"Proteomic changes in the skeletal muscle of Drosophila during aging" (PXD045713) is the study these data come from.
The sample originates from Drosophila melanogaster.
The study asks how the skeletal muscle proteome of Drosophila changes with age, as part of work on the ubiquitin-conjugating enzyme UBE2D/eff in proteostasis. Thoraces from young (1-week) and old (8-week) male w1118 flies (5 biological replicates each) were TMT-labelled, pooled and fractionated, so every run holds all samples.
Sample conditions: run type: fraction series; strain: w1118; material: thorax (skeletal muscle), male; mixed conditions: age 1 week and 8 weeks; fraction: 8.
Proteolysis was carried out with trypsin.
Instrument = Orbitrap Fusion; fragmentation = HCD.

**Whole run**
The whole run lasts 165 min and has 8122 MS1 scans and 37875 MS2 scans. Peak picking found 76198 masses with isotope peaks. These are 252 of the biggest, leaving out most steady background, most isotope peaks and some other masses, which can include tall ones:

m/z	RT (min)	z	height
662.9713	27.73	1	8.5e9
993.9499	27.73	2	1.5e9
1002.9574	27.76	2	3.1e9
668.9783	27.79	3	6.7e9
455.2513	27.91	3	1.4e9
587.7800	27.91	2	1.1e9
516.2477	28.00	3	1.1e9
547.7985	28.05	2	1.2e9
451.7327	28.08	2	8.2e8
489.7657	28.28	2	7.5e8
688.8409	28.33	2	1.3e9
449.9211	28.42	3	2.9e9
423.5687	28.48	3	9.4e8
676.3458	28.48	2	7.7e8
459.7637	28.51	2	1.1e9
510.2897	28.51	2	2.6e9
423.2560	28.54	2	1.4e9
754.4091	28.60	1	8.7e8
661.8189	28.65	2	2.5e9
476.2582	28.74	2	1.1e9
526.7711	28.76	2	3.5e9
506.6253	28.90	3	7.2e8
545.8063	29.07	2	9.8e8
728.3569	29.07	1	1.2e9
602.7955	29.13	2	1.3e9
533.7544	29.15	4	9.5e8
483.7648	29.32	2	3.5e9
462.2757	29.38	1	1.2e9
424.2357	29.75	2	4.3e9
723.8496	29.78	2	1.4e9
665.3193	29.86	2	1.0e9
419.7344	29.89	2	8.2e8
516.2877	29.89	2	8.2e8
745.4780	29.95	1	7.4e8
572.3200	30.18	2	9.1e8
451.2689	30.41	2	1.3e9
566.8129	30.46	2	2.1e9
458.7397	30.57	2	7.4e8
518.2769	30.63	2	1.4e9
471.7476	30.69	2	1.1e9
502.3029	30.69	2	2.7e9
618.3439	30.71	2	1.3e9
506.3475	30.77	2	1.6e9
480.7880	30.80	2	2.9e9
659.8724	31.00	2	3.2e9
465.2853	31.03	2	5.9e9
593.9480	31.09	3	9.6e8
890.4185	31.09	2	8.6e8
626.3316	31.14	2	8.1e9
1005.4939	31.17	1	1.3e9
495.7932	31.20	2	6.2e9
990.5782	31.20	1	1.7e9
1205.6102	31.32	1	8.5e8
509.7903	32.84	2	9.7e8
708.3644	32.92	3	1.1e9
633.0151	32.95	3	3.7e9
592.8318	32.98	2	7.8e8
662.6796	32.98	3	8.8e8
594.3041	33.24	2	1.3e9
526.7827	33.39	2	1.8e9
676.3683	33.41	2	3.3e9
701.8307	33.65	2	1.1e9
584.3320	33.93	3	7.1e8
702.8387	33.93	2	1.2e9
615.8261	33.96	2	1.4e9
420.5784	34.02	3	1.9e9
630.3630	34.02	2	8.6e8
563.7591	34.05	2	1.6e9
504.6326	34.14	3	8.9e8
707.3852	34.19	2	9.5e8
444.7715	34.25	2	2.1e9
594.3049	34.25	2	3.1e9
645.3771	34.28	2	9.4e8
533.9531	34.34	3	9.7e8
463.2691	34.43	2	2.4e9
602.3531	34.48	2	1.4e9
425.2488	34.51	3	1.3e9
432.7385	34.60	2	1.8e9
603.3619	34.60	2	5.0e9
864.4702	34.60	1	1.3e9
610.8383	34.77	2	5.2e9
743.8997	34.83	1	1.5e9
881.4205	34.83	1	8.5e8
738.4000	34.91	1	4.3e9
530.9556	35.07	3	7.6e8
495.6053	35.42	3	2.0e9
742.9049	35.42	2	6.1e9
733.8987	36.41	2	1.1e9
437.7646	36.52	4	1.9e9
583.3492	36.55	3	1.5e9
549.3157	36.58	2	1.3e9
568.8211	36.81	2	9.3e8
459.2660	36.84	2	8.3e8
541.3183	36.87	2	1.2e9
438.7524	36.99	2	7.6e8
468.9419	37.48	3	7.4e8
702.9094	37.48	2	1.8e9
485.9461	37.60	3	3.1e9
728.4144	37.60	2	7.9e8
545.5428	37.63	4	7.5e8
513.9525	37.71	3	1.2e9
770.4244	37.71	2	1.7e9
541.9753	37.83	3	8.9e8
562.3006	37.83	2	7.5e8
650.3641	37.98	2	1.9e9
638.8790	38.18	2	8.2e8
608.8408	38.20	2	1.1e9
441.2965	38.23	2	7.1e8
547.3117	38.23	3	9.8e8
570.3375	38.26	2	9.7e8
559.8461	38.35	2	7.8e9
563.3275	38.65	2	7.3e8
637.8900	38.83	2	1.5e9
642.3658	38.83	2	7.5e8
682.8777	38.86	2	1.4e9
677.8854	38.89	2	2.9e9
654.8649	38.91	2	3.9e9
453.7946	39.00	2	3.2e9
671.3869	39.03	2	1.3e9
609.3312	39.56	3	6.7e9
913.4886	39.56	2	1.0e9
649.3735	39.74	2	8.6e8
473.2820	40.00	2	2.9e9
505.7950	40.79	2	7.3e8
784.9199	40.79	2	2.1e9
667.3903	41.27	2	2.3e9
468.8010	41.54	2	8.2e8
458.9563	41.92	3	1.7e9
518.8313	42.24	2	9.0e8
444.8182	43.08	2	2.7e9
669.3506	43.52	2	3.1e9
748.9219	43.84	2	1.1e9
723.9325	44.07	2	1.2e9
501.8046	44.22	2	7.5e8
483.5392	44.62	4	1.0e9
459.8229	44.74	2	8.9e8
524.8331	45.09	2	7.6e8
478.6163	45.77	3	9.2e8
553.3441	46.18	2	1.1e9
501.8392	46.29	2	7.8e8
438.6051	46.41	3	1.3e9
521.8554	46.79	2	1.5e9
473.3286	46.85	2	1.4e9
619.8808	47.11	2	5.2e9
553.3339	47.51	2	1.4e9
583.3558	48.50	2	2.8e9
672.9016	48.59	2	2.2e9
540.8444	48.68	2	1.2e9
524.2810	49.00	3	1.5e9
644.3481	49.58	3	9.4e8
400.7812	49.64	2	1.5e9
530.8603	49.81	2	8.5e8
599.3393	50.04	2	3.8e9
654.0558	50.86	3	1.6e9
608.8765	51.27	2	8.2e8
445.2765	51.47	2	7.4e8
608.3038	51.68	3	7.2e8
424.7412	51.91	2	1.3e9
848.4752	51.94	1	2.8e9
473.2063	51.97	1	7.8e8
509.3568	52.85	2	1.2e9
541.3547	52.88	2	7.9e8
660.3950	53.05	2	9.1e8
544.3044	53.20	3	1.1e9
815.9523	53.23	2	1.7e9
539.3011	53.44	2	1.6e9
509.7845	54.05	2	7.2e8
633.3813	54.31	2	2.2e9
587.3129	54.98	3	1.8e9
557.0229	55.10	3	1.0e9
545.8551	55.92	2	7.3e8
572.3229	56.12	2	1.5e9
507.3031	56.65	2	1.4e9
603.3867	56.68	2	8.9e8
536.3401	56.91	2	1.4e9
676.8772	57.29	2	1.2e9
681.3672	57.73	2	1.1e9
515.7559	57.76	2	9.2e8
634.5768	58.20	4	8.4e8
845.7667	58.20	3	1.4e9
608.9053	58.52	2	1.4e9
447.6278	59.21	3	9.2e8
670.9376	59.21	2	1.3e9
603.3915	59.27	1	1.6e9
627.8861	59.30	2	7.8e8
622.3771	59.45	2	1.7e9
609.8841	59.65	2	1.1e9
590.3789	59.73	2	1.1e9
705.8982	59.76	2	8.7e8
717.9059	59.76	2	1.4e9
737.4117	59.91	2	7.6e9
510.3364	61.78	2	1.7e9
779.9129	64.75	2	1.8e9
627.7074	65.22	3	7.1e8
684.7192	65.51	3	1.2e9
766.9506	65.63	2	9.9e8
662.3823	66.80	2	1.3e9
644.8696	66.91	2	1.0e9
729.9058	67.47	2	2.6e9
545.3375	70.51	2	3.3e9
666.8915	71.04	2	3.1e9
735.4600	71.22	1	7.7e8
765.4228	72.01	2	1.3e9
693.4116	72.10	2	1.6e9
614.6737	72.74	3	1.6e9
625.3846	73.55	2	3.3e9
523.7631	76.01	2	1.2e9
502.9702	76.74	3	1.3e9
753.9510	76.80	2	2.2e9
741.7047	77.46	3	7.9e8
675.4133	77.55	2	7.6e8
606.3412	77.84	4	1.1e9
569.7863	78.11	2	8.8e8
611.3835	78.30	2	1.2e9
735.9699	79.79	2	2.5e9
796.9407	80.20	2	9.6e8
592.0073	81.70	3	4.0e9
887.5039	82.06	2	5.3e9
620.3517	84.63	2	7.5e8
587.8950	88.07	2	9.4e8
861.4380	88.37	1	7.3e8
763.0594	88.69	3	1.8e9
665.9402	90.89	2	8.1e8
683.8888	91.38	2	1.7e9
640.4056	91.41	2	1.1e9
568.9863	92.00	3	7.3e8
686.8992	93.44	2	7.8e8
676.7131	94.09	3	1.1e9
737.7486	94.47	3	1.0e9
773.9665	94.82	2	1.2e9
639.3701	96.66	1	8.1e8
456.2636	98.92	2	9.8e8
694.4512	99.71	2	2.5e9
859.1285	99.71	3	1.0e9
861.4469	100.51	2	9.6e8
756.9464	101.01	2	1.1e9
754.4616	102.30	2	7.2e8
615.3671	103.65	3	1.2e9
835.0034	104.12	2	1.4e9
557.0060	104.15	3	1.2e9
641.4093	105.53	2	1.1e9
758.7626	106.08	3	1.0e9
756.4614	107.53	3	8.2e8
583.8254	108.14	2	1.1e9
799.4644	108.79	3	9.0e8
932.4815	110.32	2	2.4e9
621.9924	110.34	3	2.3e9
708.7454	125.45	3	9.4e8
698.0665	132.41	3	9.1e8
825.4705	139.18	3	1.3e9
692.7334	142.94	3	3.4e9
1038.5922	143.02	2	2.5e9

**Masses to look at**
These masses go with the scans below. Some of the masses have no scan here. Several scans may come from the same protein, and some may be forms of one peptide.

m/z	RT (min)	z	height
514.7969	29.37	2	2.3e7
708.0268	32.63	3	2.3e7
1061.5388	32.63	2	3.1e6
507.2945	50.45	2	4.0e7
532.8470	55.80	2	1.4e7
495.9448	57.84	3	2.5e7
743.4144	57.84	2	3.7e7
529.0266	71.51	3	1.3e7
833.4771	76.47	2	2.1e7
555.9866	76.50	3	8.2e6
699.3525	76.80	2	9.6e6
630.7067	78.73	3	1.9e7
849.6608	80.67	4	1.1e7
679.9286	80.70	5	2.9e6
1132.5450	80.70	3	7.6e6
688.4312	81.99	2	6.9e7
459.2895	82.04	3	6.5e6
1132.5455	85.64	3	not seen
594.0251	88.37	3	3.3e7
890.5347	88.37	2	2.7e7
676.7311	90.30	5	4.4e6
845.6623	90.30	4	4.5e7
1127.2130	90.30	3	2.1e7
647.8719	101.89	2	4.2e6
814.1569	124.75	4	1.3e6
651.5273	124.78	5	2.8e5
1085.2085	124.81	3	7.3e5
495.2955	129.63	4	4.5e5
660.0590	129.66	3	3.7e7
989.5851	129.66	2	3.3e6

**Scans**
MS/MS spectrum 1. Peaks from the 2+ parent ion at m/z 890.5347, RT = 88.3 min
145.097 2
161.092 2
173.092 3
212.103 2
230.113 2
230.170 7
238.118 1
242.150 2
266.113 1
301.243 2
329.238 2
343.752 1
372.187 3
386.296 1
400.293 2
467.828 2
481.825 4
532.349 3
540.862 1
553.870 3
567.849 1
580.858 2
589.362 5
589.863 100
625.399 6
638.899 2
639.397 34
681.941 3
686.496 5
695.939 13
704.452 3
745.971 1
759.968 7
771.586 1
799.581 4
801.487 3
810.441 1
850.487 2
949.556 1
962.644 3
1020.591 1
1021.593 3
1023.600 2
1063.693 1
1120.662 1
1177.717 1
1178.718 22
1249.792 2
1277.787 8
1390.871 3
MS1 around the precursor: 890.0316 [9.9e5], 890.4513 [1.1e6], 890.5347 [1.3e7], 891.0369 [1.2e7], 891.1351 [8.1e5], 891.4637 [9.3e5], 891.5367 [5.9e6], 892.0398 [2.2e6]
Putative peptide: [TMT6plex]-VK[TMT6plex]LYTDVIQTAA
Chance of being right: 0.99
Also possible: none
Peaks accounted for: internal TA-CO = 145.097, y2 = 161.092, internal TA = 173.092, internal QT-H2O = 212.103, internal QT = 230.113, intact tag = 230.170, internal IQ = 242.150, a1 = 301.243, b1 = 329.238, y4-H2O = 372.187, b6-H2O 2+ = 580.858, b6 2+ = 589.863, b7 2+ = 639.397, b2 = 686.496, b8 2+ = 695.939, b9 2+ = 759.968, a3 = 771.586, b3 = 799.581, b10-H2O 2+ = 801.487, b4 = 962.644, b5 = 1063.693, b6 = 1178.718, a7 = 1249.792, b7 = 1277.787, b8 = 1390.871

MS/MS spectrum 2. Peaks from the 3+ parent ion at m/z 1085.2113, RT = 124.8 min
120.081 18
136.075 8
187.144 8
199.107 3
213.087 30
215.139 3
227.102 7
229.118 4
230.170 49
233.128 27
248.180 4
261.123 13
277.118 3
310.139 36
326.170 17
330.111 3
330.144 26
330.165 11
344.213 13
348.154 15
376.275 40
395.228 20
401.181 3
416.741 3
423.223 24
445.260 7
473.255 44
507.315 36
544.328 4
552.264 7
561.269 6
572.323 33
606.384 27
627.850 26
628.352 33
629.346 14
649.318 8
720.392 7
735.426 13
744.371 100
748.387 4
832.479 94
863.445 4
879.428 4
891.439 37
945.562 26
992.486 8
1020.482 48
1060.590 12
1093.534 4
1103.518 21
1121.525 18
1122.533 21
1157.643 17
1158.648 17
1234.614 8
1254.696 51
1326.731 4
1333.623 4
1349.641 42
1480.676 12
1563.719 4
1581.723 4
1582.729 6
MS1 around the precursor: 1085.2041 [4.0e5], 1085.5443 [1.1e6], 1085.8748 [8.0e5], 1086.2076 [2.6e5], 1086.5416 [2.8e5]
Putative peptide: [TMT6plex]-NEVGDFETLDMTPYSAPPDLPEVMK[TMT6plex]
Chance of being right: 0.99
Also possible: none
Peaks accounted for: imm F = 120.081, imm Y = 136.075, internal TL-CO = 187.144, internal TP = 199.107, internal PD = 213.087, internal TL = 215.139, internal PE = 227.102, internal EV = 229.118, intact tag = 230.170, internal PY-CO = 233.128, internal PY = 261.123, internal FE = 277.118, internal PPD = 310.139, internal PDL = 326.170, internal PYS-H2O = 330.144, internal TLD = 330.165, b1 = 344.213, internal PYS = 348.154, y1 = 376.275, y5 2+ = 416.741, internal PPDL = 423.223, a2 = 445.260, b2 = 473.255, y2 = 507.315, a3 = 544.328, internal PDLPE = 552.264, b3 = 572.323, y3 = 606.384, y9 2+ = 627.850, y9 2+ iso1 = 628.352, b4 = 629.346, internal PPDLPE = 649.318, y4 = 735.426, b5 = 744.371, y5 = 832.479, a6 = 863.445, b6 = 891.439, y6 = 945.562, a7 = 992.486, b7 = 1020.482, y7 = 1060.590, a8 = 1093.534, b8-H2O = 1103.518, b8 = 1121.525, b8 iso1 = 1122.533, y8 = 1157.643, y8 iso1 = 1158.648, b9 = 1234.614, y9 = 1254.696, b10 = 1349.641, b11 = 1480.676, b12-H2O = 1563.719, b12 = 1581.723, b12 iso1 = 1582.729

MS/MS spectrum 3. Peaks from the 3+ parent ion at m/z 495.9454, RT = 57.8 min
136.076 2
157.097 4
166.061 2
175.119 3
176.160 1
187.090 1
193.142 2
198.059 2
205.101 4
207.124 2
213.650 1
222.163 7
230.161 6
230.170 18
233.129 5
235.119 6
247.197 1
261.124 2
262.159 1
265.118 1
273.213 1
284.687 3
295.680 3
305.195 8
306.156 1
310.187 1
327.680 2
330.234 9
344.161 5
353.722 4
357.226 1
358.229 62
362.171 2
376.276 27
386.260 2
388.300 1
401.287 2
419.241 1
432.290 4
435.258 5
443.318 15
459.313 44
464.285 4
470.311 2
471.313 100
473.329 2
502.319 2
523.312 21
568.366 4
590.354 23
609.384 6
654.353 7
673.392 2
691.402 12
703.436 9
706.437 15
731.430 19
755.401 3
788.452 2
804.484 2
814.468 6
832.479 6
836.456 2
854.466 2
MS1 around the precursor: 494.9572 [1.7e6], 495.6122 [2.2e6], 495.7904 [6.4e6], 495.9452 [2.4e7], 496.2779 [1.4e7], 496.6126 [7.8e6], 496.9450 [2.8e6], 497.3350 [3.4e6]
Putative peptide: [TMT6plex]-QIPYTMM[Oxidation]K[TMT6plex]
Chance of being right: 0.99
Also possible: none
Peaks accounted for: imm Y = 136.076, y2-CH4SO 2+ = 230.161, intact tag = 230.170, internal PY-CO = 233.129, internal PY = 261.124, y2 2+ = 262.159, internal YT = 265.118, y3-CH4SO 2+ = 295.680, y3 2+ = 327.680, a1 = 330.234, internal PYT-H2O = 344.161, b1 = 358.229, internal PYT = 362.171, y1 = 376.276, a2 = 443.318, y2-CH4SO = 459.313, b2 = 471.313, y2 = 523.312, b3 = 568.366, y3-CH4SO = 590.354, y3 = 654.353, y4-CH4SO = 691.402, a4 = 703.436, b4 = 731.430, y4 = 755.401, a5 = 804.484, b5-H2O = 814.468, b5 = 832.479, y5-CH4SO = 854.466

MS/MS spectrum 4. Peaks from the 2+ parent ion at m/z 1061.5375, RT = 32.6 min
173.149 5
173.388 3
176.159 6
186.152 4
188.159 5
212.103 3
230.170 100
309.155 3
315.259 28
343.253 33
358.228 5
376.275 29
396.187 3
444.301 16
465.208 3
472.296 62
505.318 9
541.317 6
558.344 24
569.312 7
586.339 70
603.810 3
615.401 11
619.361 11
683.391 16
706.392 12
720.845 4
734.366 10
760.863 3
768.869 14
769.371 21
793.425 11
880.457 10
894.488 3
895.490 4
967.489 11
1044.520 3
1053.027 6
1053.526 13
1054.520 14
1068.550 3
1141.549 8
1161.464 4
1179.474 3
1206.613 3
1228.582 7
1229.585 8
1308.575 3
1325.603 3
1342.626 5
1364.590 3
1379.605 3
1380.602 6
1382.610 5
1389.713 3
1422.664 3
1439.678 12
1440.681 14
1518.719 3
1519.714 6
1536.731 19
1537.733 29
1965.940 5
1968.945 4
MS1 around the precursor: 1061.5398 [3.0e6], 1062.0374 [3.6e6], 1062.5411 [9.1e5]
Putative peptide: [TMT6plex]-LENPPNSSSSSSSNEK[TMT6plex]
Chance of being right: 0.99
Also possible: none
Peaks accounted for: internal NP = 212.103, intact tag = 230.170, internal NPP = 309.155, a1 = 315.259, b1 = 343.253, y1 = 376.275, internal PPNS = 396.187, a2 = 444.301, b2 = 472.296, y2 = 505.318, a3 = 558.344, b3-NH3 = 569.312, b3 = 586.339, y3 = 619.361, b4 = 683.391, y4 = 706.392, y13 2+ = 768.869, y13 2+ iso1 = 769.371, y5 = 793.425, y6 = 880.457, b6 = 894.488, y7 = 967.489, p-NH3 2+ = 1053.027, p-NH3 2+ iso1 = 1053.526, y8 = 1054.520, b8 = 1068.550, y9 = 1141.549, y10 = 1228.582, y10 iso1 = 1229.585, y11-NH3 = 1325.603, y11 = 1342.626, y12-NH3 = 1422.664, y12 = 1439.678, y12 iso1 = 1440.681, y13-H2O = 1518.719, y13-NH3 = 1519.714, y13 = 1536.731, y13 iso1 = 1537.733

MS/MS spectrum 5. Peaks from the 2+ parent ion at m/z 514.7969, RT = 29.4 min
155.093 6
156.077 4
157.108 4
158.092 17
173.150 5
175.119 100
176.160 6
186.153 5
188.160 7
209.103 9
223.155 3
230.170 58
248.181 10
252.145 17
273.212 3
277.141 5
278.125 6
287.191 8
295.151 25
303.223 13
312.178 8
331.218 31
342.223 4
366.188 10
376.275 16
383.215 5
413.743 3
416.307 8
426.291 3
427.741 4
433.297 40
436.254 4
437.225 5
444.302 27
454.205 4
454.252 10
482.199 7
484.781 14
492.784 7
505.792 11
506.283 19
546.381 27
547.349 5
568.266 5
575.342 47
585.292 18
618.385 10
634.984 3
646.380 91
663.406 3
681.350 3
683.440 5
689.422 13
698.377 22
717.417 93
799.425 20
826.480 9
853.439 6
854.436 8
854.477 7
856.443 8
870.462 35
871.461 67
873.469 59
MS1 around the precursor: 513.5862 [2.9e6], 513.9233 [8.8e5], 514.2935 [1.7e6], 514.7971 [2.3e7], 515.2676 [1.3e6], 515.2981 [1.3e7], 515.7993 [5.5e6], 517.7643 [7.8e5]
Putative peptide: [TMT6plex]-TIMAAHR
Chance of being right: 0.99
Also possible: none
Peaks accounted for: y1-H2O = 157.108, y1-NH3 = 158.092, y1 = 175.119, internal AH = 209.103, intact tag = 230.170, y2-NH3 = 295.151, a1 = 303.223, y2 = 312.178, b1 = 331.218, y3-NH3 = 366.188, y3 = 383.215, a2 = 416.307, b2-H2O = 426.291, b6 2+ = 427.741, y4-NH3 = 437.225, b2 = 444.302, y4 = 454.252, p-H2O 2+ = 505.792, p-NH3 2+ = 506.283, a3 = 547.349, y5-NH3 = 568.266, b3 = 575.342, y5 = 585.292, a4 = 618.385, b4 = 646.380, y6-NH3 = 681.350, a5 = 689.422, y6 = 698.377, b5 = 717.417, a6 = 826.480, b6 = 854.477

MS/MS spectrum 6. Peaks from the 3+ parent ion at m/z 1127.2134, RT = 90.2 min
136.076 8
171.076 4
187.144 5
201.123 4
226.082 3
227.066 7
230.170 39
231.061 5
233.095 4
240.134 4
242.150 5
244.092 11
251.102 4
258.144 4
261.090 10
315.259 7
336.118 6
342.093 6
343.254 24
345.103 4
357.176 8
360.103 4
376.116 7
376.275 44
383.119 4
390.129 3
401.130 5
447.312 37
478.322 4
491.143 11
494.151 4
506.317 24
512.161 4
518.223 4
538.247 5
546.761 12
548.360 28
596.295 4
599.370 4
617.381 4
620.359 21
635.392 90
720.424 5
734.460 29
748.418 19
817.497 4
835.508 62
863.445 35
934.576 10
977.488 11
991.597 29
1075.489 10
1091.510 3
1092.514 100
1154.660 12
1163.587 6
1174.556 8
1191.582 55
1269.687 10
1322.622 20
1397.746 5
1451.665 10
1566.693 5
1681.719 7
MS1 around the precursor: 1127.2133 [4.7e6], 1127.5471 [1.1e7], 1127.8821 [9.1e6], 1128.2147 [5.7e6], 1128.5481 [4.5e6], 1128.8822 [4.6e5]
Putative peptide: [TMT6plex]-LYNQDNDVMEDDSTLQDYGVTVSTAK[TMT6plex]
Chance of being right: 0.99
Also possible: none
Peaks accounted for: imm Y = 136.076, internal VT = 201.123, intact tag = 230.170, internal DD = 231.061, internal ME-CO = 233.095, internal GVT-H2O = 240.134, internal LQ = 242.150, internal QD = 244.092, internal GVT = 258.144, internal ME = 261.090, a1 = 315.259, internal DYG = 336.118, internal EDD-H2O = 342.093, b1 = 343.254, internal DND = 345.103, internal LQD = 357.176, internal EDD = 360.103, internal MED = 376.116, y1 = 376.275, y2 = 447.312, a2 = 478.322, internal MEDD = 491.143, b2 = 506.317, y3 = 548.360, y4-H2O = 617.381, b3 = 620.359, y4 = 635.392, a4 = 720.424, y5 = 734.460, b4 = 748.418, y6-H2O = 817.497, y6 = 835.508, b5 = 863.445, y7 = 934.576, b6 = 977.488, y8 = 991.597, b7-NH3 = 1075.489, b7 = 1092.514, y9 = 1154.660, a8 = 1163.587, b8-NH3 = 1174.556, b8 = 1191.582, y10 = 1269.687, b9 = 1322.622, y11 = 1397.746, b10 = 1451.665, b11 = 1566.693, b12 = 1681.719

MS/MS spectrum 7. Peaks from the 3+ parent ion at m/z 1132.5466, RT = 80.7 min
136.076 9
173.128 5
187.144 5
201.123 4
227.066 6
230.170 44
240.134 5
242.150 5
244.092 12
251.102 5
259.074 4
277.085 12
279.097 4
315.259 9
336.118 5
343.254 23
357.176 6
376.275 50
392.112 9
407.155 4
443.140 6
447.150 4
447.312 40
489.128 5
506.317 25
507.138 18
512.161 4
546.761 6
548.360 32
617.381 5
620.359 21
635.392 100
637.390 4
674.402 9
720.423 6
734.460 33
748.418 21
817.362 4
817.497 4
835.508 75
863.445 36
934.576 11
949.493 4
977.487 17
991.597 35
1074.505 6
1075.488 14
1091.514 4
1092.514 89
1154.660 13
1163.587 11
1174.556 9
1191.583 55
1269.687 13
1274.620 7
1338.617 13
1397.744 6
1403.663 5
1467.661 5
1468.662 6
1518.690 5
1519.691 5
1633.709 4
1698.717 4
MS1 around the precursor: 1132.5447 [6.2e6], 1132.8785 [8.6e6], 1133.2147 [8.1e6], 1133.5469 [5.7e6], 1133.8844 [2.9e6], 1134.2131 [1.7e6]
Relative to scan 6, this peptide measures about 16.00 Da heavier. Shared peaks include that scan's y4, y5, y6, y7, y8, y9, y10 and y11. Shifted by that mass: scan 6's b9 to 1338.617, b10 to 1467.661.
Putative peptide: [TMT6plex]-LYNQDNDVM[Oxidation]EDDSTLQDYGVTVSTAK[TMT6plex]
Chance of being right: 0.99
Also possible: none
Peaks accounted for: imm Y = 136.076, internal VT-CO = 173.128, internal VT = 201.123, intact tag = 230.170, internal LQ = 242.150, internal QD = 244.092, internal DY-CO = 251.102, internal M[Oxidation]E-H2O = 259.074, internal M[Oxidation]E = 277.085, internal DY = 279.097, a1 = 315.259, internal DYG = 336.118, b1 = 343.254, internal LQD = 357.176, y1 = 376.275, internal M[Oxidation]ED = 392.112, internal QDY = 407.155, y2 = 447.312, b2 = 506.317, internal M[Oxidation]EDD = 507.138, y3 = 548.360, y4-H2O = 617.381, b3 = 620.359, y4 = 635.392, a4 = 720.423, y5 = 734.460, b4 = 748.418, y6-H2O = 817.497, y6 = 835.508, b5 = 863.445, y7 = 934.576, a6 = 949.493, b6 = 977.487, y8 = 991.597, b7-H2O = 1074.505, b7-NH3 = 1075.488, b7 = 1092.514, y9 = 1154.660, a8 = 1163.587, b8-NH3 = 1174.556, b8 = 1191.583, y10 = 1269.687, b9-CH4SO = 1274.620, b9 = 1338.617, y11 = 1397.744, b10-CH4SO = 1403.663, b10 = 1467.661, b10 iso1 = 1468.662, b11-CH4SO = 1518.690, b11-CH4SO iso1 = 1519.691, b12-CH4SO = 1633.709

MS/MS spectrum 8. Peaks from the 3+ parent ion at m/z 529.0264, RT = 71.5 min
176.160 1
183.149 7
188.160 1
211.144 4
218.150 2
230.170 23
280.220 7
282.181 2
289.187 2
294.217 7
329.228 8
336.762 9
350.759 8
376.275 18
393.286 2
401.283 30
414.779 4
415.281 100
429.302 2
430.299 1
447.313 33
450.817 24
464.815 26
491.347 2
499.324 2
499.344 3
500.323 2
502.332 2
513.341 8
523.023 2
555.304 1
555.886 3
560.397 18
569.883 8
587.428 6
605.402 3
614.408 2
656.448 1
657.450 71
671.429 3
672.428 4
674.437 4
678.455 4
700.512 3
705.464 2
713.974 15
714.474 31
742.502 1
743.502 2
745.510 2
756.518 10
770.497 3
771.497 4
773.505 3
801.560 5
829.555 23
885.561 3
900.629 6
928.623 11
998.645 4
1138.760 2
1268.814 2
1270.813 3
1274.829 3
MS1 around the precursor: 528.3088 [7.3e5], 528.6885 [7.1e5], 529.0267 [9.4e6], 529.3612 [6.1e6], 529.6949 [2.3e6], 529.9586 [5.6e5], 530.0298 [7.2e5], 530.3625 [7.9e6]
Putative peptide: [TMT6plex]-K[TMT6plex]LEVPLAK[TMT6plex]
Chance of being right: 0.99
Also possible: none
Peaks accounted for: internal PL-CO = 183.149, internal PL = 211.144, intact tag = 230.170, internal PLA = 282.181, b1 2+ = 294.217, y4 2+ = 329.228, b2 2+ = 350.759, y1 = 376.275, b3 2+ = 415.281, y2-H2O = 429.302, y2 = 447.313, b4 2+ = 464.815, b5 2+ = 513.341, p-H2O 3+ = 523.023, y3 = 560.397, b6 2+ = 569.883, b1 = 587.428, b7 2+ = 605.402, y4 = 657.450, b2 = 700.512, y5 = 756.518, a3 = 801.560, b3 = 829.555, y6 = 885.561, a4 = 900.629, b4 = 928.623, y7 = 998.645, b6 = 1138.760

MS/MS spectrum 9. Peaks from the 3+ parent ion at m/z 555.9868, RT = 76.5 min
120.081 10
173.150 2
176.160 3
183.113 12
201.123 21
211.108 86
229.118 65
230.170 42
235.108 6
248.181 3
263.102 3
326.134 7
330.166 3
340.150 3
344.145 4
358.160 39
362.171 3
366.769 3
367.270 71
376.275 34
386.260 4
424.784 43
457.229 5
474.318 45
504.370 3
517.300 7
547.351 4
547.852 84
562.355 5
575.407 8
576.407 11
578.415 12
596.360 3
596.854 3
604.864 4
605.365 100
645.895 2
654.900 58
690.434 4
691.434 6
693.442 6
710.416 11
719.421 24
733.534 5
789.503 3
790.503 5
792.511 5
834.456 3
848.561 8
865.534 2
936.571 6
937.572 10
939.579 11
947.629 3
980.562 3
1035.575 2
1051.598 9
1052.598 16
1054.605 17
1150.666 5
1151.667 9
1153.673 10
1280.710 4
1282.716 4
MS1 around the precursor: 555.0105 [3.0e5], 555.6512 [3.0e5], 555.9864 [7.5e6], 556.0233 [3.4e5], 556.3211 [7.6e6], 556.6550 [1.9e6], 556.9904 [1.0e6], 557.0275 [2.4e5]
Putative peptide: [Acetyl]-SVEVDFVDK[TMT6plex]K[TMT6plex]
Chance of being right: 0.99
Also possible: none
Peaks accounted for: imm F = 120.081, a2 = 201.123, b2-H2O = 211.108, b2 = 229.118, intact tag = 230.170, internal DF-CO = 235.108, internal DF = 263.102, internal EVD-H2O = 326.134, a3 = 330.166, b3-H2O = 340.150, internal EVD = 344.145, b3 = 358.160, internal VDF = 362.171, y2 2+ = 367.270, y1 = 376.275, y3 2+ = 424.784, b4 = 457.229, y4 2+ = 474.318, y5 2+ = 547.852, y6-H2O 2+ = 596.360, y6-NH3 2+ = 596.854, y6 2+ = 605.365, y7-H2O 2+ = 645.895, y7 2+ = 654.900, y8-H2O 2+ = 710.416, y8 2+ = 719.421, y2 = 733.534, y3 = 848.561, y4 = 947.629

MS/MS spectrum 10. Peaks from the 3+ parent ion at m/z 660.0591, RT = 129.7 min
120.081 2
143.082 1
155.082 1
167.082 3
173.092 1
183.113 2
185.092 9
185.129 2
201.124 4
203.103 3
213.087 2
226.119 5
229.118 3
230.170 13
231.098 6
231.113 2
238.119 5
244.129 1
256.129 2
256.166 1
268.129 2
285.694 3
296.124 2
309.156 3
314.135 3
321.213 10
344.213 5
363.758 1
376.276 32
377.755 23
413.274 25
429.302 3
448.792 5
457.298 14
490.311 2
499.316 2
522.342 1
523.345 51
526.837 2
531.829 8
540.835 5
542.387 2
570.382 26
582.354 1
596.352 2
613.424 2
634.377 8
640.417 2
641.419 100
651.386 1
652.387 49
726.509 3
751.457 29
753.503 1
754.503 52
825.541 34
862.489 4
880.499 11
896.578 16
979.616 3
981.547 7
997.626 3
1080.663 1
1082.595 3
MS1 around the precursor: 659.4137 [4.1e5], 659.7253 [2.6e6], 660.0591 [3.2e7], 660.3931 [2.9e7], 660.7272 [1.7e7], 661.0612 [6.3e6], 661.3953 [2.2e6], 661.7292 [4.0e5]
Putative peptide: [TMT6plex]-NLLAIAATTEVEFK[TMT6plex]
Chance of being right: 0.99
Also possible: none
Peaks accounted for: imm F = 120.081, internal AA = 143.082, internal AT-H2O = 155.082, internal AT = 173.092, internal TT-H2O = 185.092, internal LA = 185.129, internal EV-CO = 201.124, internal TT = 203.103, internal TE-H2O = 213.087, internal AAT-H2O = 226.119, internal EV = 229.118, intact tag = 230.170, internal TE = 231.098, internal AAT = 244.129, internal AIA = 256.166, b1 = 344.213, y1 = 376.276, a2 = 429.302, b2 = 457.298, y2 = 523.345, a3 = 542.387, b3 = 570.382, a4 = 613.424, y3-H2O = 634.377, b4 = 641.419, y3 = 652.387, a5 = 726.509, y4 = 751.457, b5 = 754.503, b6 = 825.541, y5-H2O = 862.489, y5 = 880.499, b7 = 896.578, b8-H2O = 979.616, y6 = 981.547, b8 = 997.626, b9-H2O = 1080.663, y7 = 1082.595

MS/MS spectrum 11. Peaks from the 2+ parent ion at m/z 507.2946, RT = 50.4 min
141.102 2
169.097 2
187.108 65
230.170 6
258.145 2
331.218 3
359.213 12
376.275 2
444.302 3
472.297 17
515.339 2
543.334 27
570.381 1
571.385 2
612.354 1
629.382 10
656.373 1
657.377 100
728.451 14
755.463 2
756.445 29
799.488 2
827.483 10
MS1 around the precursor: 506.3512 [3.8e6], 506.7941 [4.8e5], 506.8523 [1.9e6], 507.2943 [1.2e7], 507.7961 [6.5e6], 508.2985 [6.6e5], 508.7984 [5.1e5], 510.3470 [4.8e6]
Putative peptide: [TMT6plex]-ELANVAPA
Chance of being right: 0.99
Also possible: none
Peaks accounted for: y2-H2O = 169.097, y2 = 187.108, intact tag = 230.170, y3 = 258.145, a1 = 331.218, b1 = 359.213, a2 = 444.302, b2 = 472.297, a3 = 515.339, b3 = 543.334, a4 = 629.382, b4 = 657.377, a5 = 728.451, b5 = 756.445, a6 = 799.488, b6 = 827.483

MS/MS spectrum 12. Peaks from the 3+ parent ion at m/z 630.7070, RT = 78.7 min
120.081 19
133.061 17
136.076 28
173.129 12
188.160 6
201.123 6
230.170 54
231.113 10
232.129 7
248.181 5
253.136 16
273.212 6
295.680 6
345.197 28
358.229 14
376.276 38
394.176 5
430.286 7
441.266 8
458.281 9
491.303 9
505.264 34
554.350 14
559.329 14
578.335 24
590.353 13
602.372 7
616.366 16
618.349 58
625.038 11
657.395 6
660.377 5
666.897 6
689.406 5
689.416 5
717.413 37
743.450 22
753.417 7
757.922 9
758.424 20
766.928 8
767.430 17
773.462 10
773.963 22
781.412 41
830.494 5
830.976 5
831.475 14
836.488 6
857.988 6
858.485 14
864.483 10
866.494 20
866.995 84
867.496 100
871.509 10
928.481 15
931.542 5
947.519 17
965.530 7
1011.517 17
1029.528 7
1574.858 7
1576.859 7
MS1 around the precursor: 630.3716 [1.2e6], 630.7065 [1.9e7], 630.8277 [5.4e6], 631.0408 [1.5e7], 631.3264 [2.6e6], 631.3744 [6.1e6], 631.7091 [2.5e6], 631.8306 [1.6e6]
Putative peptide: [TMT6plex]-DLTALQATIRSDK[TMT6plex]
Chance of being right: 0.99
Also possible: none
Peaks accounted for: intact tag = 230.170, b1 = 345.197, y1 = 376.276, a2 = 430.286, b2 = 458.281, y2 = 491.303, b3 = 559.329, y3 = 578.335, y10-H2O 2+ = 657.395, y4-NH3 = 717.413, b5 = 743.450, b12 2+ = 757.922, y12 2+ = 773.462, y5-NH3 = 830.494, b6 = 871.509, y6-NH3 = 931.542

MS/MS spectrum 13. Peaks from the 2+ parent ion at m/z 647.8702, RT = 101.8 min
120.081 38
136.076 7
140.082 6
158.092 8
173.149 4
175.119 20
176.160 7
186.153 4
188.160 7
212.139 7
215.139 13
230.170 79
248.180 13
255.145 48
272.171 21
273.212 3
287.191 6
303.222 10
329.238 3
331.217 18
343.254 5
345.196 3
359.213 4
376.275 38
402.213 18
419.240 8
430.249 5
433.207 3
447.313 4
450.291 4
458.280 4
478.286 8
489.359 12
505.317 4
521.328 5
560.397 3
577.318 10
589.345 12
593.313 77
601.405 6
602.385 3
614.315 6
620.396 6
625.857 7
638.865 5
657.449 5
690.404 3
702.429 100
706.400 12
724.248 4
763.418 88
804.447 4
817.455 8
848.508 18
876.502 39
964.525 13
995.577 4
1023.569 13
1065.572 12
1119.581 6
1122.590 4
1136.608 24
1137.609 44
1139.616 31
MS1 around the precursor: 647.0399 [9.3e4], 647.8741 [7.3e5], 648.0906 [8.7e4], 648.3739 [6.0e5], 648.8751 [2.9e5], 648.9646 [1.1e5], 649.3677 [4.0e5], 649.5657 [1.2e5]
Putative peptide: [TMT6plex]-TFDIGIFPR
Chance of being right: 0.99
Also possible: none
Peaks accounted for: imm F = 120.081, y1-NH3 = 158.092, y1 = 175.119, intact tag = 230.170, y2-NH3 = 255.145, y2 = 272.171, a1 = 303.222, b1 = 331.217, y3-NH3 = 402.213, y3 = 419.240, internal FDIG = 433.207, a2 = 450.291, b2 = 478.286, y5 = 589.345, b3 = 593.313, p-H2O 2+ = 638.865, y6 = 702.429, b4 = 706.400, b5 = 763.418, y7 = 817.455, a6 = 848.508, b6 = 876.502, y8 = 964.525, a7 = 995.577, b7 = 1023.569

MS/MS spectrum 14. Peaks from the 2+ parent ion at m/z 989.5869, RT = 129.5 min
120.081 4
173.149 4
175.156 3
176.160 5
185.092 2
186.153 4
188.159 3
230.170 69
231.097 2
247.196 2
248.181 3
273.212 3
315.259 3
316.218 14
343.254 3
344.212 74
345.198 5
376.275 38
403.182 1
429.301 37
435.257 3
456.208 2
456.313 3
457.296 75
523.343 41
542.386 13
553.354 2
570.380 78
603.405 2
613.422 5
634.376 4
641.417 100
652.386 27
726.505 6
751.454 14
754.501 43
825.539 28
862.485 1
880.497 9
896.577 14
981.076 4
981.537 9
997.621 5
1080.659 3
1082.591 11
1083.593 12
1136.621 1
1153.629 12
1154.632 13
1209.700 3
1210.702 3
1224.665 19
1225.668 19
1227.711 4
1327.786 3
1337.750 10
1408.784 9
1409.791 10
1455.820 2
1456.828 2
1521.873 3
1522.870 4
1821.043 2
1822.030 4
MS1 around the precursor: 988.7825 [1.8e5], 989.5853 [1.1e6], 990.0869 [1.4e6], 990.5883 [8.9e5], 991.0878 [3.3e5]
The same neutral mass as scan 10, in a different charge state and at about the same time. The peaks in common include scan 10's b8, y1, y2, y3, y4, y5, y6 and y7.
Putative peptide: [TMT6plex]-NLLAIAATTEVEFK[TMT6plex]
Chance of being right: 0.99
Also possible: none
Peaks accounted for: imm F = 120.081, intact tag = 230.170, internal TE = 231.097, a1 = 316.218, b1 = 344.212, y1 = 376.275, internal ATTE = 403.182, a2 = 429.301, b2 = 457.296, y2 = 523.343, a3 = 542.386, b3-NH3 = 553.354, b3 = 570.380, a4 = 613.422, y3-H2O = 634.376, b4 = 641.417, y3 = 652.386, a5 = 726.505, y4 = 751.454, b5 = 754.501, b6 = 825.539, y5-H2O = 862.485, y5 = 880.497, b7 = 896.577, p-NH3 2+ = 981.076, y6 = 981.537, b8 = 997.621, b9-H2O = 1080.659, y7 = 1082.591, y7 iso1 = 1083.593, y8 = 1153.629, y8 iso1 = 1154.632, b10-H2O = 1209.700, b10-H2O iso1 = 1210.702, y9 = 1224.665, y9 iso1 = 1225.668, b10 = 1227.711, y10 = 1337.750, y11 = 1408.784, y11 iso1 = 1409.791, b12 = 1455.820, b12 iso1 = 1456.828, y12 = 1521.873, y12 iso1 = 1522.870

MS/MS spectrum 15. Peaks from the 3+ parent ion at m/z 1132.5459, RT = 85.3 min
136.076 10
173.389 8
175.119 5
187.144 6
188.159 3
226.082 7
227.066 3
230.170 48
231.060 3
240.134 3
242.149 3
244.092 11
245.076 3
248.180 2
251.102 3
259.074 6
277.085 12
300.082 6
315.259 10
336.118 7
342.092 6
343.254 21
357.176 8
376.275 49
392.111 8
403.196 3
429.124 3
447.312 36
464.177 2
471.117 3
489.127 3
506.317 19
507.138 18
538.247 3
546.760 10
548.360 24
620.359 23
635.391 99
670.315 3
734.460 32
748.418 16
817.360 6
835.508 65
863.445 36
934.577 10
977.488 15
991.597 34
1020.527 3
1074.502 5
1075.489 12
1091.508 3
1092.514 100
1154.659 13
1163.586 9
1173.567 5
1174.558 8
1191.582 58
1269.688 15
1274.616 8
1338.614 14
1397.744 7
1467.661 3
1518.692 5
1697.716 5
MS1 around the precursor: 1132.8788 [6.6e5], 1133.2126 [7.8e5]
Same precursor as scan 7, but 5 min later. The peaks in common include scan 7's y4, y5, y6, y7, y8, y9, y10 and y11.
Putative peptide: [TMT6plex]-LYNQDNDVM[Oxidation]EDDSTLQDYGVTVSTAK[TMT6plex]
Chance of being right: 0.99
Also possible: none
Peaks accounted for: imm Y = 136.076, internal ED-H2O = 227.066, intact tag = 230.170, internal DD = 231.060, internal LQ = 242.149, internal QD = 244.092, internal ED = 245.076, internal M[Oxidation]E-H2O = 259.074, internal M[Oxidation]E = 277.085, a1 = 315.259, internal DYG = 336.118, b1 = 343.254, internal LQD = 357.176, y1 = 376.275, internal M[Oxidation]ED = 392.111, y2 = 447.312, internal QDYG = 464.177, b2 = 506.317, internal M[Oxidation]EDD = 507.138, y3 = 548.360, b3 = 620.359, y4 = 635.391, y5 = 734.460, b4 = 748.418, y6 = 835.508, b5 = 863.445, y7 = 934.577, b6 = 977.488, y8 = 991.597, b7-H2O = 1074.502, b7-NH3 = 1075.489, b7 = 1092.514, y9 = 1154.659, a8 = 1163.586, b8-H2O = 1173.567, b8-NH3 = 1174.558, b8 = 1191.582, y10 = 1269.688, b9-CH4SO = 1274.616, b9 = 1338.614, y11 = 1397.744, b10 = 1467.661, b11-CH4SO = 1518.692, b12 = 1697.716

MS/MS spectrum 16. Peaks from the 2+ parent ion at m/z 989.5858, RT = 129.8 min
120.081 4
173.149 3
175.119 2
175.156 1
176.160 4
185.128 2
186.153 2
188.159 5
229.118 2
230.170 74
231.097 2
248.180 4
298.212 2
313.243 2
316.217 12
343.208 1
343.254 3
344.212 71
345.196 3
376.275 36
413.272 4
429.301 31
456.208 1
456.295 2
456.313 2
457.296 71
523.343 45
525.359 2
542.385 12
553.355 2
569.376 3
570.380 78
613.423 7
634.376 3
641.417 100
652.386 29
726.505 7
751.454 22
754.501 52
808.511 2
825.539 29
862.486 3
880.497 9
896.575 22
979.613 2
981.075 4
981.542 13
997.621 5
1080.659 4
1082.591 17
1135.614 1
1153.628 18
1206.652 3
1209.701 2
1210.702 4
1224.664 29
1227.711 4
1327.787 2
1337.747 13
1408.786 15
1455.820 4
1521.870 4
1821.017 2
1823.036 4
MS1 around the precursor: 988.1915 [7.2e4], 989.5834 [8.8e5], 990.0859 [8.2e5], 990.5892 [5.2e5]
Same neutral mass as scan 10, at another charge and at about the same time. Shared peaks include that scan's b8, y1, y2, y3, y4, y5, y6 and y7.
Putative peptide: [TMT6plex]-NLLAIAATTEVEFK[TMT6plex]
Chance of being right: 0.99
Also possible: none
Peaks accounted for: imm F = 120.081, internal LA = 185.128, internal EV = 229.118, intact tag = 230.170, internal TE = 231.097, internal LLA = 298.212, a1 = 316.217, b1 = 344.212, y1 = 376.275, a2 = 429.301, b2 = 457.296, y2 = 523.343, a3 = 542.385, b3-NH3 = 553.355, b3 = 570.380, a4 = 613.423, y3-H2O = 634.376, b4 = 641.417, y3 = 652.386, a5 = 726.505, y4 = 751.454, b5 = 754.501, b6-NH3 = 808.511, b6 = 825.539, y5-H2O = 862.486, y5 = 880.497, b7 = 896.575, b8-H2O = 979.613, p-NH3 2+ = 981.075, y6 = 981.542, b8 = 997.621, b9-H2O = 1080.659, y7 = 1082.591, y8-H2O = 1135.614, y8 = 1153.628, y9-H2O = 1206.652, b10-H2O = 1209.701, y9 = 1224.664, b10 = 1227.711, y10 = 1337.747, y11 = 1408.786, b12 = 1455.820, y12 = 1521.870

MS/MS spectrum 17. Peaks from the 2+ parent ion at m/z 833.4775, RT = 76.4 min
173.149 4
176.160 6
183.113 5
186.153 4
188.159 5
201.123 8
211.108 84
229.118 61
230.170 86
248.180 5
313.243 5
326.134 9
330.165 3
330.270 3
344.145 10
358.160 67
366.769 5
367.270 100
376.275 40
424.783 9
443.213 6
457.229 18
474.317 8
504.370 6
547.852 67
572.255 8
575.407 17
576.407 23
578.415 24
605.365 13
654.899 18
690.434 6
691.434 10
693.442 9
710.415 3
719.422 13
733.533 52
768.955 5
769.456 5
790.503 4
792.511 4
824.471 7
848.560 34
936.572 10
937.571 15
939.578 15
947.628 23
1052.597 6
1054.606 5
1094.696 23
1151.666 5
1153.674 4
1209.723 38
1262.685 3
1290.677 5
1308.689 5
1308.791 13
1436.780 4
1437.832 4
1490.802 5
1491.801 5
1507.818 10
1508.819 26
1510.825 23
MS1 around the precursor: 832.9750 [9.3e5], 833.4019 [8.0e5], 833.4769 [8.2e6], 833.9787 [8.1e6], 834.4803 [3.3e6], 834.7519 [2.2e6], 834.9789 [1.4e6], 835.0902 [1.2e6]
The same neutral mass as scan 9, at another charge and at about the same time. Shared peaks include scan 9's y1, y2, y3, y4, y5 2+, y6 2+, y7 2+ and y8 2+.
Putative peptide: [Acetyl]-SVEVDFVDK[TMT6plex]K[TMT6plex]
Chance of being right: 0.99
Also possible: none
Peaks accounted for: a2 = 201.123, b2-H2O = 211.108, b2 = 229.118, intact tag = 230.170, internal EVD-H2O = 326.134, a3 = 330.165, internal EVD = 344.145, b3 = 358.160, y1 = 376.275, internal VEVD = 443.213, b4 = 457.229, y5 2+ = 547.852, b5 = 572.255, y6 2+ = 605.365, y7 2+ = 654.899, y8-H2O 2+ = 710.415, y8 2+ = 719.422, y2 = 733.533, y9 2+ = 768.955, y9 2+ iso1 = 769.456, p-H2O 2+ = 824.471, y3 = 848.560, y4 = 947.628, y5 = 1094.696, y6 = 1209.723, a9 = 1262.685, b9 = 1290.677, y7 = 1308.791, y8 = 1437.832

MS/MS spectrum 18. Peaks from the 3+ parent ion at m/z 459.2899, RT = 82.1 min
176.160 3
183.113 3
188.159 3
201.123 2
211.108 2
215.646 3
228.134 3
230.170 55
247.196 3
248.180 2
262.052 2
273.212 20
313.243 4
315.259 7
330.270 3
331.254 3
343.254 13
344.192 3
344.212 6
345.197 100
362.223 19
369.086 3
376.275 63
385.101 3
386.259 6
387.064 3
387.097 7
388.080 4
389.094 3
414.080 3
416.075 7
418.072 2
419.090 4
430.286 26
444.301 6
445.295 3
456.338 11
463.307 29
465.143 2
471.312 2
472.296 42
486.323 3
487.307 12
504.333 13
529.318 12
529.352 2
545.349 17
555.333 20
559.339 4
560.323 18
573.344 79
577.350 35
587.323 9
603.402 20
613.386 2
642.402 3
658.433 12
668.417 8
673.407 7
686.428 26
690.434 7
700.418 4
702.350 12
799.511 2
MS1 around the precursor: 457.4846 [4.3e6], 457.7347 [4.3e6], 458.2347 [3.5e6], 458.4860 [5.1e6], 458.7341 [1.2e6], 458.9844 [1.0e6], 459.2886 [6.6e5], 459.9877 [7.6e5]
Putative peptide: [TMT6plex]-LETILNSK[TMT6plex]
Chance of being right: 0.99
Also possible: none
Peaks accounted for: internal LN = 228.134, intact tag = 230.170, a1 = 315.259, b1 = 343.254, y1 = 376.275, a2 = 444.301, y2-H2O = 445.295, y2 = 463.307, b2 = 472.296, a3 = 545.349, b3-H2O = 555.333, y3-H2O = 559.339, y3-NH3 = 560.323, b3 = 573.344, y3 = 577.350, a4 = 658.433, b4-H2O = 668.417, y4-NH3 = 673.407, b4 = 686.428, y4 = 690.434, b5 = 799.511

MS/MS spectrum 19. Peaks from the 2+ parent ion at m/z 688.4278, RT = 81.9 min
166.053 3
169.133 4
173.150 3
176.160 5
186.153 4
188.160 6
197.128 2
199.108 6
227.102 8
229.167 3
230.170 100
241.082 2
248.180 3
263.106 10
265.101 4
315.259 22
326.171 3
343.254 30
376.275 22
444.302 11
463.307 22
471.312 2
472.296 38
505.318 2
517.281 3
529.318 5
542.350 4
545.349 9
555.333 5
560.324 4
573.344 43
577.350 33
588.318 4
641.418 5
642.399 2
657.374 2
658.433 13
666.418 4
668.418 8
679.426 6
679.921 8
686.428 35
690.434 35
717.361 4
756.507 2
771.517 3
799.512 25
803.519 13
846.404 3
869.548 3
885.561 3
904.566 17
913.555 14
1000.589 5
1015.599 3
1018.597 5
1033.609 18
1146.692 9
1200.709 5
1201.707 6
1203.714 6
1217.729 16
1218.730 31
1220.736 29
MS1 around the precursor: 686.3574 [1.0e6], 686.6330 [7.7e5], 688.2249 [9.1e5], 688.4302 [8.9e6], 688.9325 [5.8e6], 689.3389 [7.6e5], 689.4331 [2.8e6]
The same neutral mass as scan 18, at another charge and at about the same time. Recurring here: scan 18's b2, b3, b4, b5, y1, y2, y3 and y4.
Putative peptide: [TMT6plex]-LETILNSK[TMT6plex]
Chance of being right: 0.90
Also possible: none
Peaks accounted for: intact tag = 230.170, a1 = 315.259, b1 = 343.254, y1 = 376.275, a2 = 444.302, y2 = 463.307, b2 = 472.296, a3 = 545.349, b3-H2O = 555.333, y3-NH3 = 560.324, b3 = 573.344, y3 = 577.350, a4 = 658.433, b4-H2O = 668.418, p-H2O 2+ = 679.426, p-NH3 2+ = 679.921, b4 = 686.428, y4 = 690.434, a5 = 771.517, b5 = 799.512, y5 = 803.519, a6 = 885.561, y6 = 904.566, b6 = 913.555, b7 = 1000.589, y7-H2O = 1015.599, y7 = 1033.609

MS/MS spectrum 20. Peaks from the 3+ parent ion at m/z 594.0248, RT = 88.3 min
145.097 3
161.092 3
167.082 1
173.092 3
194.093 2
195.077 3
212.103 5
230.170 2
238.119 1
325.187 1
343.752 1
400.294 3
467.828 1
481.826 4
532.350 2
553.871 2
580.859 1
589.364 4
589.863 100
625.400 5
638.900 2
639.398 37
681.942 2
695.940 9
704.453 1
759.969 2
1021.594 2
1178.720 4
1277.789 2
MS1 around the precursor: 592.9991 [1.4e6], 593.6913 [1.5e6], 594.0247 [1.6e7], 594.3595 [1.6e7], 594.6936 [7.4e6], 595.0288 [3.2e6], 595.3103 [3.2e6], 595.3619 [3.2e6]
The same neutral mass as scan 1, at another charge and at about the same time. The peaks in common include that scan's b6, b6 2+, b7, b7 2+, b8 2+, b9 2+ and y2.
Putative peptide: [TMT6plex]-VK[TMT6plex]LYTDVIQTAA
Chance of being right: 0.99
Also possible: none
Peaks accounted for: internal TA-CO = 145.097, y2 = 161.092, internal TA = 173.092, intact tag = 230.170, b2 2+ = 343.752, b3 2+ = 400.294, b4 2+ = 481.826, b5 2+ = 532.350, b6-H2O 2+ = 580.859, b6 2+ = 589.863, b7 2+ = 639.398, b8 2+ = 695.940, b9 2+ = 759.969, b6 = 1178.720, b7 = 1277.789

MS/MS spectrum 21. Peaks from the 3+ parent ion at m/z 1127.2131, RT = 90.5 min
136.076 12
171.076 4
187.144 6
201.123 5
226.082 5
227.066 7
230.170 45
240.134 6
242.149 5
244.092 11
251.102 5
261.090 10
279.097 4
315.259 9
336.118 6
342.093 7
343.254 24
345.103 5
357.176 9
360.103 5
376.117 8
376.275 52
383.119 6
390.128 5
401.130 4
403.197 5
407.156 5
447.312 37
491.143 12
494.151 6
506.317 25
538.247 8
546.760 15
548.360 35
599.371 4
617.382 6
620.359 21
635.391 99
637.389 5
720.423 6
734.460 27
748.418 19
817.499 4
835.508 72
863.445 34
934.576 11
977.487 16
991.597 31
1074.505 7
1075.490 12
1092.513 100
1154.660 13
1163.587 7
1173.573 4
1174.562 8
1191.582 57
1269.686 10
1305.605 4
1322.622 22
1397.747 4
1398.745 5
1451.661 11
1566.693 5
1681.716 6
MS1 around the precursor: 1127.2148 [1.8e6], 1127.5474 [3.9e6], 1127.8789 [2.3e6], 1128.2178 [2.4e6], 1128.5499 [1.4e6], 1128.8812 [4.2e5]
Same precursor as scan 6 and at about the same time. Recurring here: that scan's y4, y5, y6, y7, y8, y9, y10 and y11.
Putative peptide: [TMT6plex]-LYNQDNDVMEDDSTLQDYGVTVSTAK[TMT6plex]
Chance of being right: 0.99
Also possible: none
Peaks accounted for: imm Y = 136.076, internal VT = 201.123, intact tag = 230.170, internal LQ = 242.149, internal QD = 244.092, internal DY-CO = 251.102, internal ME = 261.090, internal DY = 279.097, a1 = 315.259, internal DYG = 336.118, internal EDD-H2O = 342.093, b1 = 343.254, internal DND = 345.103, internal LQD = 357.176, internal EDD = 360.103, internal MED = 376.117, y1 = 376.275, internal QDY = 407.156, y2 = 447.312, internal MEDD = 491.143, b2 = 506.317, y3 = 548.360, y4-H2O = 617.382, b3 = 620.359, y4 = 635.391, a4 = 720.423, y5 = 734.460, b4 = 748.418, y6-H2O = 817.499, y6 = 835.508, b5 = 863.445, y7 = 934.576, b6 = 977.487, y8 = 991.597, b7-H2O = 1074.505, b7-NH3 = 1075.490, b7 = 1092.513, y9 = 1154.660, a8 = 1163.587, b8-H2O = 1173.573, b8-NH3 = 1174.562, b8 = 1191.582, y10 = 1269.686, b9-NH3 = 1305.605, b9 = 1322.622, y11 = 1397.747, y11 iso1 = 1398.745, b10 = 1451.661, b11 = 1566.693, b12 = 1681.716

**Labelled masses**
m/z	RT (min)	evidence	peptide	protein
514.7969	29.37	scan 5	[TMT6plex]-TIMAAHR	ATPsynO
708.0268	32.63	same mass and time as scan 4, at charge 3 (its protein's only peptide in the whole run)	[TMT6plex]-LENPPNSSSSSSSNEK[TMT6plex]	Nak (rests on one peptide)
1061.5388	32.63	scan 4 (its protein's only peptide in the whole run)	[TMT6plex]-LENPPNSSSSSSSNEK[TMT6plex]	Nak (rests on one peptide)
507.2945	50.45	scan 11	[TMT6plex]-ELANVAPA	Karybeta3
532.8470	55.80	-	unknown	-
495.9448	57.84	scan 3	[TMT6plex]-QIPYTMM[Oxidation]K[TMT6plex]	Mpcp1
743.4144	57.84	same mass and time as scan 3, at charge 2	[TMT6plex]-QIPYTMM[Oxidation]K[TMT6plex]	Mpcp1
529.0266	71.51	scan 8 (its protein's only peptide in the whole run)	[TMT6plex]-K[TMT6plex]LEVPLAK[TMT6plex]	Uggt (rests on one peptide)
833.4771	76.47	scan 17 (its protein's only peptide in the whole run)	[Acetyl]-SVEVDFVDK[TMT6plex]K[TMT6plex]	Septin2 (rests on one peptide)
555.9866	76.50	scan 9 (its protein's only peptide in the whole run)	[Acetyl]-SVEVDFVDK[TMT6plex]K[TMT6plex]	Septin2 (rests on one peptide)
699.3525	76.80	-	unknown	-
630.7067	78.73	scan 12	[TMT6plex]-DLTALQATIRSDK[TMT6plex]	ATPsynO
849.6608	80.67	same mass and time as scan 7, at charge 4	[TMT6plex]-LYNQDNDVM[Oxidation]EDDSTLQDYGVTVSTAK[TMT6plex]	EloB
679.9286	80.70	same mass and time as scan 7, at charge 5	[TMT6plex]-LYNQDNDVM[Oxidation]EDDSTLQDYGVTVSTAK[TMT6plex]	EloB
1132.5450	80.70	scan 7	[TMT6plex]-LYNQDNDVM[Oxidation]EDDSTLQDYGVTVSTAK[TMT6plex]	EloB
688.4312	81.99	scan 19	[TMT6plex]-LETILNSK[TMT6plex]	Karybeta3
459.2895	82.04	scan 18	[TMT6plex]-LETILNSK[TMT6plex]	Karybeta3
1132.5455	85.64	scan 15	[TMT6plex]-LYNQDNDVM[Oxidation]EDDSTLQDYGVTVSTAK[TMT6plex]	EloB
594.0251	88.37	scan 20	[TMT6plex]-VK[TMT6plex]LYTDVIQTAA	ATPsynO
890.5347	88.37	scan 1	[TMT6plex]-VK[TMT6plex]LYTDVIQTAA	ATPsynO
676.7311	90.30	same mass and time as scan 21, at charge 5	[TMT6plex]-LYNQDNDVMEDDSTLQDYGVTVSTAK[TMT6plex]	EloB
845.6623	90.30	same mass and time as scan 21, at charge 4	[TMT6plex]-LYNQDNDVMEDDSTLQDYGVTVSTAK[TMT6plex]	EloB
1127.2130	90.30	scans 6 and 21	[TMT6plex]-LYNQDNDVMEDDSTLQDYGVTVSTAK[TMT6plex]	EloB
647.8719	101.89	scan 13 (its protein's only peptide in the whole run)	[TMT6plex]-TFDIGIFPR	Ack (rests on one peptide)
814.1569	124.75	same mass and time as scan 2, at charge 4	[TMT6plex]-NEVGDFETLDMTPYSAPPDLPEVMK[TMT6plex]	EloB
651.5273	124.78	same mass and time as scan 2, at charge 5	[TMT6plex]-NEVGDFETLDMTPYSAPPDLPEVMK[TMT6plex]	EloB
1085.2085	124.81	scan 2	[TMT6plex]-NEVGDFETLDMTPYSAPPDLPEVMK[TMT6plex]	EloB
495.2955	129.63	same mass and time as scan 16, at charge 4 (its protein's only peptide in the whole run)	[TMT6plex]-NLLAIAATTEVEFK[TMT6plex]	RpLP0 (rests on one peptide)
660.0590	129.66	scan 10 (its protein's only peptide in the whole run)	[TMT6plex]-NLLAIAATTEVEFK[TMT6plex]	RpLP0 (rests on one peptide)
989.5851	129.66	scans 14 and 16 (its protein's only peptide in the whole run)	[TMT6plex]-NLLAIAATTEVEFK[TMT6plex]	RpLP0 (rests on one peptide)

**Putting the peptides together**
- Scans 1, 5, 12 and 20: 3 peptides of ATP synthase subunit O, mitochondrial (ATPsynO, Q24439). These scans cover residues 56-68, 126-132 and 198-209 of its 209 residues.
- Scans 2, 6, 7, 15 and 21: 2 peptides of Elongin-B (EloB, O44226). These scans cover residues 44-69 and 82-106 of its 118 residues.
- Scans 11, 18 and 19: 2 peptides of FI07923p (Karybeta3, Q9VN44). These scans cover residues 490-497 and 1098-1105 of its 1105 residues.